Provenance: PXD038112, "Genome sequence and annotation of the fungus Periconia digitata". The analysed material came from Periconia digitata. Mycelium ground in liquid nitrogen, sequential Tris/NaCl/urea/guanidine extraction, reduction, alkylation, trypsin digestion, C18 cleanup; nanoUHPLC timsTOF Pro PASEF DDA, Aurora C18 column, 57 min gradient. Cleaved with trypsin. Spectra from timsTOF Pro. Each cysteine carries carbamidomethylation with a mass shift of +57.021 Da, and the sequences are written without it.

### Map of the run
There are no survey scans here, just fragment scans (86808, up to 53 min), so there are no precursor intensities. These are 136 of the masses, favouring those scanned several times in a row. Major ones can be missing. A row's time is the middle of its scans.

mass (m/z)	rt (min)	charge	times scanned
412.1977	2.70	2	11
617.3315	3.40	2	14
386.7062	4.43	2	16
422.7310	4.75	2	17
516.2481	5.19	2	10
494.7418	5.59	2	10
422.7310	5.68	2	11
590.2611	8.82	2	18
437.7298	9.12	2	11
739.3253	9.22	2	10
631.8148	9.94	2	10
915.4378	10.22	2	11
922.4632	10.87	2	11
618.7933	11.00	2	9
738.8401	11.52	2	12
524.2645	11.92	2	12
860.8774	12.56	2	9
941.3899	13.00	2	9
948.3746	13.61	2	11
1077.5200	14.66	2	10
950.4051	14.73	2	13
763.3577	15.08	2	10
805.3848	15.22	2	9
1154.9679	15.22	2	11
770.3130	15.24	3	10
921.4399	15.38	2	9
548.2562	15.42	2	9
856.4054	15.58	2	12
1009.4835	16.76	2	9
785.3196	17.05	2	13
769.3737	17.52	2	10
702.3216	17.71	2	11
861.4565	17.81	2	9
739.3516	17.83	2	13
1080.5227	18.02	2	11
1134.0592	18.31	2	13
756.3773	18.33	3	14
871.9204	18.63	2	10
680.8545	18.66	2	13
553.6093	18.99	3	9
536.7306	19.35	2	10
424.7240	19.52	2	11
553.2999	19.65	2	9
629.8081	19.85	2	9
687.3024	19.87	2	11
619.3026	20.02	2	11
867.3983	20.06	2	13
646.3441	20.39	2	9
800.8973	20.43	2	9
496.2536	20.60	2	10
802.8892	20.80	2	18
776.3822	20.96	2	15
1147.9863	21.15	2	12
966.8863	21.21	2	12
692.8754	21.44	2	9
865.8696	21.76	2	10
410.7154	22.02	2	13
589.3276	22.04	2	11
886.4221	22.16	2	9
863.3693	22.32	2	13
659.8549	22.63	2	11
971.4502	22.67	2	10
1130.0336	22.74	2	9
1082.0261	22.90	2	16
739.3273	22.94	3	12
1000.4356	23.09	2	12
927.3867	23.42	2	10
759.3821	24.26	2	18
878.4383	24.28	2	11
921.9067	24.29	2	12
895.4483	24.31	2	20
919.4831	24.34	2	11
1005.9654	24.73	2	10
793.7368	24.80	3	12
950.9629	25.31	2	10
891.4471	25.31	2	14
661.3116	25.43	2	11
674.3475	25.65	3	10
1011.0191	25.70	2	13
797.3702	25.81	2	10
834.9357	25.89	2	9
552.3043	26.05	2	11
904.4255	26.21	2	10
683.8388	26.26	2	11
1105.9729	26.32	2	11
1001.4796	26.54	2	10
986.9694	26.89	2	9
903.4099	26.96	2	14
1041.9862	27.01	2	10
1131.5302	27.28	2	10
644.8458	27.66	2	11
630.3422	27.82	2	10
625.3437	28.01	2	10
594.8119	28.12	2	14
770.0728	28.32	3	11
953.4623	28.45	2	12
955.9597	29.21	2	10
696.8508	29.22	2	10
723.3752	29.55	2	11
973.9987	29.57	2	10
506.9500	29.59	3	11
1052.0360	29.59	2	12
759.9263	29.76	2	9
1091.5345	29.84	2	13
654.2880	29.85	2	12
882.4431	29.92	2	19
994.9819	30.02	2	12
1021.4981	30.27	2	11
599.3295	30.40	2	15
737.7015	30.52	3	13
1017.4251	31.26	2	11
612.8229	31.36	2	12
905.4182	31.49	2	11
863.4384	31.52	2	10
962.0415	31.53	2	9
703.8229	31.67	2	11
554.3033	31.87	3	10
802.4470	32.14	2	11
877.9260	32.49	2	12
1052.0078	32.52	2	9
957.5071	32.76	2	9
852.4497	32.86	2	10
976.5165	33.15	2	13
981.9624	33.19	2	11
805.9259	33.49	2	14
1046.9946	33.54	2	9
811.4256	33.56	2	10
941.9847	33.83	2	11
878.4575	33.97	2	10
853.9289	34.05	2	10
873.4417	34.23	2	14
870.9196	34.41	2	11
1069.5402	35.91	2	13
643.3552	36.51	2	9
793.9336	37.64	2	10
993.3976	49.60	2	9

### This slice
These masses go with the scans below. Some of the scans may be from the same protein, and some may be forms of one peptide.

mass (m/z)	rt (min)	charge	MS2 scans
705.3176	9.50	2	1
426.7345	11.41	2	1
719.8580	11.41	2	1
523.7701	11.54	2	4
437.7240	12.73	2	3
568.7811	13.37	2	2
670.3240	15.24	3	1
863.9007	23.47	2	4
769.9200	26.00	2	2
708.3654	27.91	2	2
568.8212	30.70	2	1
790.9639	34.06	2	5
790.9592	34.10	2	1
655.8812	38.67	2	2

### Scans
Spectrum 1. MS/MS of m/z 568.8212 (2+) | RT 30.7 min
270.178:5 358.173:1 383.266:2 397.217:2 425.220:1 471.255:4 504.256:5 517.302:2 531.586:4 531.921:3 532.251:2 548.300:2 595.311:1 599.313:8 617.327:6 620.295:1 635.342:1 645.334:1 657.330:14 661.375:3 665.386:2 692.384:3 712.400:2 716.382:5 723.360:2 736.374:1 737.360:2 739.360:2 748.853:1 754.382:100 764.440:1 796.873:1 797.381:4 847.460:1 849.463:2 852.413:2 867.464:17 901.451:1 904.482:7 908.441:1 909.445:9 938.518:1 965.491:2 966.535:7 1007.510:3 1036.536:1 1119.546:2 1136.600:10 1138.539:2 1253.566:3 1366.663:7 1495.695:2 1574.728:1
Suggested sequence: AVVLPPYLQH
ID confidence: confident, 99%
Protein: RNA binding protein (PDIGIT_LOCUS2587, A0A9W4U8F2)
Labelled peaks: 397.217 y3, 657.330 y5, 754.382 y6, 867.464 y7, 966.535 y8, 270.178 b3, 383.266 b4, 737.360 y6-NH3, 358.173 int. PPY, 471.255 int. LPPY, 599.313 int. PPYLQ

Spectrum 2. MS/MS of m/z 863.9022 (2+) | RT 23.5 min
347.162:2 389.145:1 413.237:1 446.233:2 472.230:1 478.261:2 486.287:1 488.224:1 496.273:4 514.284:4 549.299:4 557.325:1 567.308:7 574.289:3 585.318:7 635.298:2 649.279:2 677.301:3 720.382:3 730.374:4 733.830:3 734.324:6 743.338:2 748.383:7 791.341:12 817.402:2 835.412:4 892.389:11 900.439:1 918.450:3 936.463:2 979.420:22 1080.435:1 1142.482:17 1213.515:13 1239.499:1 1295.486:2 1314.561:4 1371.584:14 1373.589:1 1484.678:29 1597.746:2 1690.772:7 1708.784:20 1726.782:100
Suggested sequence: EILGTAYSTGCQVDGR
ID confidence: confident, 99%
Protein: 60S ribosomal protein L12 (PDIGIT_LOCUS11907, A0A9W4UR07)
Labelled peaks: 347.162 y3, 446.233 y4, 574.289 y5, 734.324 y6, 791.341 y7, 892.389 y8, 979.420 y9, 1142.482 y10, 1213.515 y11, 1314.561 y12, 1371.584 y13, 1484.678 y14, 1597.746 y15, 413.237 b4, 514.284 b5, 585.318 b6, 748.383 b7, 835.412 b8, 936.463 b9, 649.279 y12-NH3^2, 677.301 y13-H2O^2, 733.830 y14-H2O^2, 496.273 b5-H2O, 567.308 b6-H2O, 730.374 b7-H2O, 817.402 b8-H2O, 918.450 b9-H2O, 486.287 a5, 557.325 a6

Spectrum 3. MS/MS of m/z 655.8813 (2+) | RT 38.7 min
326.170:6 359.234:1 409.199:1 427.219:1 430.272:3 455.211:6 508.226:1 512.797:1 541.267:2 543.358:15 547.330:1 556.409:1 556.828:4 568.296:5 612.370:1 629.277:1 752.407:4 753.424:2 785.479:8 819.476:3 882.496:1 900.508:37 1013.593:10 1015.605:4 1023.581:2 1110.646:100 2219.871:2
Suggested sequence: SIPLDEIIAIAR
ID confidence: confident, 99%
Protein: 60S ribosomal protein L12 (PDIGIT_LOCUS11907, A0A9W4UR07)
Labelled peaks: 359.234 y3, 430.272 y4, 543.358 y5, 785.479 y7, 900.508 y8, 1013.593 y9, 1110.646 y10, 612.370 y11^2, 882.496 y8-H2O, 326.170 int. PLD, 455.211 int. PLDE, 568.296 int. PLDEI

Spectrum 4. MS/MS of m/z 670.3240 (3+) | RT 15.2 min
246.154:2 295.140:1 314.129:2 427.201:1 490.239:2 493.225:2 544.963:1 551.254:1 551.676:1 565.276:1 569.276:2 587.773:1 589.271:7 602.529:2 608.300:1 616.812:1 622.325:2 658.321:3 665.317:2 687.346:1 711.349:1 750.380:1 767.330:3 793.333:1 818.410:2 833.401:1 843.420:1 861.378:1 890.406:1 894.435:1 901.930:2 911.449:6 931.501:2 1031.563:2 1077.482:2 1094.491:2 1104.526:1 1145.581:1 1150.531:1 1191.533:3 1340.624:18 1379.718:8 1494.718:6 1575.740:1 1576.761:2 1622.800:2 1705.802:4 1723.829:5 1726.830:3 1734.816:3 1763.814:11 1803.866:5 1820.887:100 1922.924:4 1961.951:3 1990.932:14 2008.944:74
Suggested sequence: STPTQDHPDVLTKPMDAR
ID confidence: confident, 99%
Protein: RNA binding protein (PDIGIT_LOCUS2587, A0A9W4U8F2)
Labelled peaks: 246.154 y2, 589.271 y5, 295.140 y5^2, 818.410 y7, 931.501 y8, 1145.581 y10, 1379.718 y12, 1494.718 y13, 1622.800 y14, 1723.829 y15, 1820.887 y16, 767.330 b7, 1191.533 b11, 1763.814 b16, 1705.802 y15-H2O, 1803.866 y16-NH3, 901.930 y16-H2O^2, 587.773 b11-NH3^2, 750.380 b14-H2O^2

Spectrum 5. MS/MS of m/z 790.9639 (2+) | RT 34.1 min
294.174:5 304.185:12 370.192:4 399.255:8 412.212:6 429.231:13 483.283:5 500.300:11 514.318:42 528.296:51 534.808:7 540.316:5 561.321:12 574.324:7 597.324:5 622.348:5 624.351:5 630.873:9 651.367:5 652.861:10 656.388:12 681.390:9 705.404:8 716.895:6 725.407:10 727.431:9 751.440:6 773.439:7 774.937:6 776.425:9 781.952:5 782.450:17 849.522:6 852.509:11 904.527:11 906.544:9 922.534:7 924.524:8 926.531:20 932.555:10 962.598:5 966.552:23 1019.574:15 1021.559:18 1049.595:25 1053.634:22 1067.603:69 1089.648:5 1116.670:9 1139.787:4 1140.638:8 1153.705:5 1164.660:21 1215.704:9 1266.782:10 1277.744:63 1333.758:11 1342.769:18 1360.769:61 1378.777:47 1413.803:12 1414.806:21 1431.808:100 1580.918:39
Suggested sequence: ESVLVKPVNTPITAL
ID confidence: confident, 98%
Protein: RNA binding protein (PDIGIT_LOCUS2587, A0A9W4U8F2)
Labelled peaks: 304.185 y3, 514.318 y5, 1053.634 y10, 429.231 b4, 528.296 b5, 656.388 b6, 852.509 b8, 966.552 b9, 1067.603 b10, 1164.660 b11, 1277.744 b12, 1378.777 b13, 725.407 b14^2, 399.255 y4-H2O, 1049.595 b10-H2O, 574.324 b11-NH3^2, 630.873 b12-NH3^2, 1360.769 b13-H2O, 681.390 b13-NH3^2, 1431.808 b14-H2O, 716.895 b14-NH3^2, 500.300 a5, 781.952 p-H2O^2, 782.450 p-NH3^2, 1580.918 p, 412.212 int. PVNT, 622.348 int. PVNTPI

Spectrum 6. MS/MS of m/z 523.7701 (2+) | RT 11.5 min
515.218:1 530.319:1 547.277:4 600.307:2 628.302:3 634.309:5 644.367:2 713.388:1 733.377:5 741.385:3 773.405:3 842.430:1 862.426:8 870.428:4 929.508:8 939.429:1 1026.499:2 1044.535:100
Suggested sequence: AIEVSPSSTR
ID confidence: fairly confident, 90%
Protein: RNA binding protein (PDIGIT_LOCUS2587, A0A9W4U8F2)
Labelled peaks: 547.277 y5, 634.309 y6, 733.377 y7, 862.426 y8

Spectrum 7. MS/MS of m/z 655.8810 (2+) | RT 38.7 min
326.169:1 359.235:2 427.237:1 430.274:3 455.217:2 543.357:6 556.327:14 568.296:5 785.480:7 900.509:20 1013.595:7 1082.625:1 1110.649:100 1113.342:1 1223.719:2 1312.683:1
The same precursor as scan 3 and at about the same time. The peaks in common include scan 3's y3, y4, y5, y7, y8, y9 and y10.
Suggested sequence: SIPLDEIIAIAR
ID confidence: confident, 99%
Protein: 60S ribosomal protein L12 (PDIGIT_LOCUS11907, A0A9W4UR07)
Labelled peaks: 359.235 y3, 430.274 y4, 543.357 y5, 785.480 y7, 900.509 y8, 1013.595 y9, 1110.649 y10, 1223.719 y11, 326.169 int. PLD, 568.296 int. PLDEI

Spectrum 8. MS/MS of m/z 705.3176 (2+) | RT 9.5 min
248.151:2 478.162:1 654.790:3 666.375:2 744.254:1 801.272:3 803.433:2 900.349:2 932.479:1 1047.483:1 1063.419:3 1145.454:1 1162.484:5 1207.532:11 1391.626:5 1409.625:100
Suggested sequence: TTCDEHGVYVTK
ID confidence: confident, 99%
Protein: RNA binding protein (PDIGIT_LOCUS2587, A0A9W4U8F2)
Labelled peaks: 666.375 y6, 803.433 y7, 932.479 y8, 1047.483 y9, 1207.532 y10, 654.790 y11^2, 478.162 b4, 744.254 b6, 801.272 b7, 900.349 b8, 1063.419 b9, 1162.484 b10, 1409.625 p

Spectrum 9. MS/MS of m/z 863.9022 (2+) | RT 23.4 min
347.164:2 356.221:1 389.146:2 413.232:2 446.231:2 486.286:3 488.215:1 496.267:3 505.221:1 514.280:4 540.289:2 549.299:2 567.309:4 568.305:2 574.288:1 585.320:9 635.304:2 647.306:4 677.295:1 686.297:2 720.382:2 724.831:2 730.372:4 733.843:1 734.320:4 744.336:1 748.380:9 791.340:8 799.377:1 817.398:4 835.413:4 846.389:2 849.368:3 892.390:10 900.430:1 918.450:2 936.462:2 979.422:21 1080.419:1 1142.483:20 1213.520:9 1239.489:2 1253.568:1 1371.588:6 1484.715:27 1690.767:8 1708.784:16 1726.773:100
The same precursor as scan 2 and at about the same time. Shared peaks include scan 2's y5, y6, y7, y8, y9, y10, y11 and y13.
Suggested sequence: EILGTAYSTGCQVDGR
ID confidence: confident, 99%
Protein: 60S ribosomal protein L12 (PDIGIT_LOCUS11907, A0A9W4UR07)
Labelled peaks: 347.164 y3, 446.231 y4, 574.288 y5, 734.320 y6, 791.340 y7, 892.390 y8, 979.422 y9, 1142.483 y10, 1213.520 y11, 1371.588 y13, 686.297 y13^2, 799.377 y15^2, 356.221 b3, 413.232 b4, 514.280 b5, 585.320 b6, 748.380 b7, 835.413 b8, 936.462 b9, 677.295 y13-H2O^2, 733.843 y14-H2O^2, 496.267 b5-H2O, 567.309 b6-H2O, 730.372 b7-H2O, 817.398 b8-H2O, 918.450 b9-H2O, 486.286 a5

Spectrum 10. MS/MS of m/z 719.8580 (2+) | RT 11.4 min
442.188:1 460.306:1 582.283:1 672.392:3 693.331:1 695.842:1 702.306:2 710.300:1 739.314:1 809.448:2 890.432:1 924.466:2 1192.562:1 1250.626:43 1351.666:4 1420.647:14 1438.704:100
Suggested sequence: STPTQDHPDVLTK
ID confidence: confident, 99%
Protein: RNA binding protein (PDIGIT_LOCUS2587, A0A9W4U8F2)
Labelled peaks: 460.306 y4, 672.392 y6, 809.448 y7, 924.466 y8, 1250.626 y11, 1351.666 y12, 1438.704 p, 442.188 int. PTQD

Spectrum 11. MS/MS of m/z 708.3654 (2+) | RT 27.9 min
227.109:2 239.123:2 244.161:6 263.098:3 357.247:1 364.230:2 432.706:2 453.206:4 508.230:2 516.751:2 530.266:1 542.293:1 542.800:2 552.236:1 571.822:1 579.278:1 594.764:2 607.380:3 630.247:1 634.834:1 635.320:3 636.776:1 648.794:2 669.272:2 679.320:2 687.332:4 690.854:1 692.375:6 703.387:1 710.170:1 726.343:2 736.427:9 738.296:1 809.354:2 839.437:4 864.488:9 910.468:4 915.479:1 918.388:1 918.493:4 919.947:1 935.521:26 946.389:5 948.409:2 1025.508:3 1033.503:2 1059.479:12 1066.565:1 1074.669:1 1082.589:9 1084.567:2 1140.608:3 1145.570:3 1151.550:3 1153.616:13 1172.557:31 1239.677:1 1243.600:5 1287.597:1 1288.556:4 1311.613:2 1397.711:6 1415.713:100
Suggested sequence: FDAFAQEHLIPK
ID confidence: confident, 99%
Protein: RNA binding protein (PDIGIT_LOCUS2587, A0A9W4U8F2)
Labelled peaks: 244.161 y2, 357.247 y3, 607.380 y5, 736.427 y6, 864.488 y7, 935.521 y8, 1082.589 y9, 1153.616 y10, 634.834 y11^2, 263.098 b2, 552.236 b5, 809.354 b7, 946.389 b8, 1059.479 b9, 1172.557 b10, 635.320 b11^2, 918.493 y8-NH3, 1415.713 p, 364.230 int. HLI

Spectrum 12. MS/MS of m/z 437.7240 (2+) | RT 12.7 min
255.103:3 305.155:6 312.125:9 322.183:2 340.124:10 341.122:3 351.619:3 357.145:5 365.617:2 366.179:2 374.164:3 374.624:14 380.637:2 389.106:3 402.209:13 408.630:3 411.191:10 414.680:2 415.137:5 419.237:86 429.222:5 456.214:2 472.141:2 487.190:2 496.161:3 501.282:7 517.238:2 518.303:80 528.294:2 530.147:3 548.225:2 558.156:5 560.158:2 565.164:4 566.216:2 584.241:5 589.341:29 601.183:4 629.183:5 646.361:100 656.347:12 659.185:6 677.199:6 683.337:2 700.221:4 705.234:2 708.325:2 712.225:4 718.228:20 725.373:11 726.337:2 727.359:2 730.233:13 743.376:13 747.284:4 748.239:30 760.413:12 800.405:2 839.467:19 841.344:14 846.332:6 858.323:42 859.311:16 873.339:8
Suggested sequence: GGNGAVPFR
ID confidence: confident, 99%
Protein: RNA binding protein (PDIGIT_LOCUS2587, A0A9W4U8F2)
Labelled peaks: 322.183 y2, 419.237 y3, 518.303 y4, 589.341 y5, 646.361 y6, 760.413 y7, 357.145 b5, 456.214 b6, 305.155 y2-NH3, 402.209 y3-NH3, 501.282 y4-NH3, 743.376 y7-NH3, 800.405 y8-NH3, 340.124 b5-NH3

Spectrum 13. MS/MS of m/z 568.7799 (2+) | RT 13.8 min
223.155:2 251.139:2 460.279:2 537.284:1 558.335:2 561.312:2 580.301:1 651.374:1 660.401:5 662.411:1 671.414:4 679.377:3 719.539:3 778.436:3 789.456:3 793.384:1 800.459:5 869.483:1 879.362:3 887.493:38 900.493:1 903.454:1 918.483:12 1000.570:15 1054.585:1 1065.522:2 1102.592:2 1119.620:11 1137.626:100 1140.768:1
Suggested sequence: AM(ox)EETVTLAR
ID confidence: fairly confident, 90%
Protein: RNA binding protein (PDIGIT_LOCUS2587, A0A9W4U8F2)
Labelled peaks: 460.279 y4, 660.401 y6, 918.483 y8, 1065.522 y9
Probably co-isolated: HLSEIVVGQR, charge 2, m/z 569.32; its peaks: 558.335 y5, 671.414 y6, 679.377 b6, 800.459 y7, 887.493 y8, 1000.570 y9

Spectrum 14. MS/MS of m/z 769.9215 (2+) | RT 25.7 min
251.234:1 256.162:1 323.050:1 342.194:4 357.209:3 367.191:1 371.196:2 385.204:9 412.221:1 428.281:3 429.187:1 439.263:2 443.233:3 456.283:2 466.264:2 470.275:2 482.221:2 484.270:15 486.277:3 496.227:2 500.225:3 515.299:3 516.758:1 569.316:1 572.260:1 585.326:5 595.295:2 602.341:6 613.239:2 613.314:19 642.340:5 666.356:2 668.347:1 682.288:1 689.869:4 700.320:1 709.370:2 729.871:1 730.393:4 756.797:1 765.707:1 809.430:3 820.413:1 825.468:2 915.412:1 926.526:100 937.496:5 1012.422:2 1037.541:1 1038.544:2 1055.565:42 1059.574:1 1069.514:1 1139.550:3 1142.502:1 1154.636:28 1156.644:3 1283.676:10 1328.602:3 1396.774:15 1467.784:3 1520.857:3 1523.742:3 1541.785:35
Suggested sequence: AALEVEPVQSSAPIK
ID confidence: confident, 99%
Protein: RNA binding protein (PDIGIT_LOCUS2587, A0A9W4U8F2)
Labelled peaks: 428.281 y4, 602.341 y6, 730.393 y7, 926.526 y9, 1055.565 y10, 1154.636 y11, 1283.676 y12, 642.340 y12^2, 1396.774 y13, 1467.784 y14, 256.162 b3, 385.204 b4, 484.270 b5, 613.314 b6, 809.430 b8, 937.496 b9, 585.326 y6-NH3, 1037.541 y10-H2O, 1038.544 y10-NH3, 569.316 y11-NH3^2, 689.869 y13-H2O^2, 367.191 b4-H2O, 466.264 b5-H2O, 595.295 b6-H2O, 357.209 a4

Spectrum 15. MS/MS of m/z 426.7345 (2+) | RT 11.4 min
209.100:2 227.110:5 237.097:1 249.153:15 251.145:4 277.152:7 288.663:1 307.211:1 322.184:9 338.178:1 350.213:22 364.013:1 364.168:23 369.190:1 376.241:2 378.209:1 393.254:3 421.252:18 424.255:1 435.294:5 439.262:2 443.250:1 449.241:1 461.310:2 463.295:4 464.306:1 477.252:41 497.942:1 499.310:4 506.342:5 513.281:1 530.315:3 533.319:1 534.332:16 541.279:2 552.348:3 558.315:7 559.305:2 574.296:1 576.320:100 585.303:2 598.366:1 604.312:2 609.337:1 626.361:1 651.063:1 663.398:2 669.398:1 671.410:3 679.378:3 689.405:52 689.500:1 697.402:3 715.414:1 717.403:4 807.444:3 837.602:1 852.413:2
Suggested sequence: YLVIHAH
ID confidence: confident, 99%
Protein: RNA binding protein (PDIGIT_LOCUS2587, A0A9W4U8F2)
Labelled peaks: 227.110 y2, 364.168 y3, 477.252 y4, 576.320 y5, 288.663 y5^2, 689.405 y6, 277.152 b2, 626.361 b5, 697.402 b6, 209.100 y2-H2O, 679.378 b6-H2O, 598.366 a5, 669.398 a6, 322.184 int. IHA, 350.213 int. VIH, 421.252 int. VIHA, 463.295 int. LVIH

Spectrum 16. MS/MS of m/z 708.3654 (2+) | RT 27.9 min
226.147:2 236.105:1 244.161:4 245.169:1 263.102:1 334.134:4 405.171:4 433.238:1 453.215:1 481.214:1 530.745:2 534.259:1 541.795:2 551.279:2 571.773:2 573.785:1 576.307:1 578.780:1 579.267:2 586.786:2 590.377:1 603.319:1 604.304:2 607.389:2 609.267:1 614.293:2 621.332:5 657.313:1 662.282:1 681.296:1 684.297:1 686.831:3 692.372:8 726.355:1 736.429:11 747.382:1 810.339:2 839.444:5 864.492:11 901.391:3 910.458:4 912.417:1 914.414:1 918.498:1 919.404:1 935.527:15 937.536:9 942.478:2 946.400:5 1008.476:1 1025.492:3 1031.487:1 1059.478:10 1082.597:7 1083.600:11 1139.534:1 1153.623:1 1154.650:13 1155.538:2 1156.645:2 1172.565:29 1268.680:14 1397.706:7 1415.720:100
Same precursor as scan 11 and at about the same time. Shared peaks include scan 11's b10, y2, y5, y6, y7, y8, y9 and y10.
Suggested sequence: FDAFAQEHLIPK
ID confidence: confident, 99%
Protein: RNA binding protein (PDIGIT_LOCUS2587, A0A9W4U8F2)
Labelled peaks: 244.161 y2, 607.389 y5, 736.429 y6, 864.492 y7, 935.527 y8, 1082.597 y9, 541.795 y9^2, 1153.623 y10, 1268.680 y11, 263.102 b2, 334.134 b3, 481.214 b4, 946.400 b8, 1059.478 b9, 1172.565 b10, 586.786 b10^2, 590.377 y5-NH3, 918.498 y8-NH3, 662.282 b6-H2O, 1155.538 b10-NH3, 1031.487 a9, 1415.720 p, 405.171 int. DAFA

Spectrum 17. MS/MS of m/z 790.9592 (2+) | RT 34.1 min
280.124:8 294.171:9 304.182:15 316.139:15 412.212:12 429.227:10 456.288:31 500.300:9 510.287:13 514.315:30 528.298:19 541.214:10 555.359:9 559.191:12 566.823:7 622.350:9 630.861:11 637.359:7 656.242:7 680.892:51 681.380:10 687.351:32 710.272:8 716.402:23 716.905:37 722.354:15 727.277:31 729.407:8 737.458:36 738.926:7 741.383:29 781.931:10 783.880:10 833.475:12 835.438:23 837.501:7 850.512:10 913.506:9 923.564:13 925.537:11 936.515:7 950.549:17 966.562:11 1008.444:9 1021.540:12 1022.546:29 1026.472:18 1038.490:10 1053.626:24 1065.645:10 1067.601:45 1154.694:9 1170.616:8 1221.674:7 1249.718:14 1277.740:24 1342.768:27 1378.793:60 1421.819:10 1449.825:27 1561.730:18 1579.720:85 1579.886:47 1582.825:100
The same precursor as scan 5 and at about the same time. Shared peaks include scan 5's b5, b9, b10, b12, b13, y3, y5 and y10.
Suggested sequence: ESVLVKPVNTPITAL
ID confidence: confident, 99%
Protein: RNA binding protein (PDIGIT_LOCUS2587, A0A9W4U8F2)
Labelled peaks: 304.182 y3, 514.315 y5, 729.407 y7, 925.537 y9, 1053.626 y10, 429.227 b4, 528.298 b5, 966.562 b9, 1067.601 b10, 1277.740 b12, 1378.793 b13, 1449.825 b14, 510.287 b5-H2O, 630.861 b12-NH3^2, 680.892 b13-H2O^2, 681.380 b13-NH3^2, 716.402 b14-H2O^2, 716.905 b14-NH3^2, 1421.819 a14, 622.350 int. PVNTPI

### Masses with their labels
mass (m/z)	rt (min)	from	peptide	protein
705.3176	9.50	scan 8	TTCDEHGVYVTK	RNA binding protein (A0A9W4U8F2)
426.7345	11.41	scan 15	YLVIHAH	RNA binding protein (A0A9W4U8F2)
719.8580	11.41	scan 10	STPTQDHPDVLTK	RNA binding protein (A0A9W4U8F2)
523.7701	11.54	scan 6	AIEVSPSSTR	RNA binding protein (A0A9W4U8F2)
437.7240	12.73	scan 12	GGNGAVPFR	RNA binding protein (A0A9W4U8F2)
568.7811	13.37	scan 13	AM(ox)EETVTLAR	RNA binding protein (A0A9W4U8F2)
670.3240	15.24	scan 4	STPTQDHPDVLTKPMDAR	RNA binding protein (A0A9W4U8F2)
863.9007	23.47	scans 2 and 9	EILGTAYSTGCQVDGR	60S ribosomal protein L12 (A0A9W4UR07)
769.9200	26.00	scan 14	AALEVEPVQSSAPIK	RNA binding protein (A0A9W4U8F2)
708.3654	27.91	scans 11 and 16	FDAFAQEHLIPK	RNA binding protein (A0A9W4U8F2)
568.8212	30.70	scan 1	AVVLPPYLQH	RNA binding protein (A0A9W4U8F2)
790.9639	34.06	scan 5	ESVLVKPVNTPITAL	RNA binding protein (A0A9W4U8F2)
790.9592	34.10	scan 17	ESVLVKPVNTPITAL	RNA binding protein (A0A9W4U8F2)
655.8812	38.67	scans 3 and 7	SIPLDEIIAIAR	60S ribosomal protein L12 (A0A9W4UR07)

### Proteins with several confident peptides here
- Scans 1, 4, 5, 6, 8, 10, 11, 12, 13, 14, 15, 16 and 17: 11 peptides of RNA binding protein (PDIGIT_LOCUS2587, A0A9W4U8F2). These scans cover residues 13-31, 55-69, 94-105, 131-140, 173-187, 205-214, 223-240, 322-331 and 433-441 of its 618 residues.
- Scans 2, 3, 7 and 9: 2 peptides of 60S ribosomal protein L12 (PDIGIT_LOCUS11907, A0A9W4UR07). These scans cover residues 103-114 and 131-146 of its 165 residues.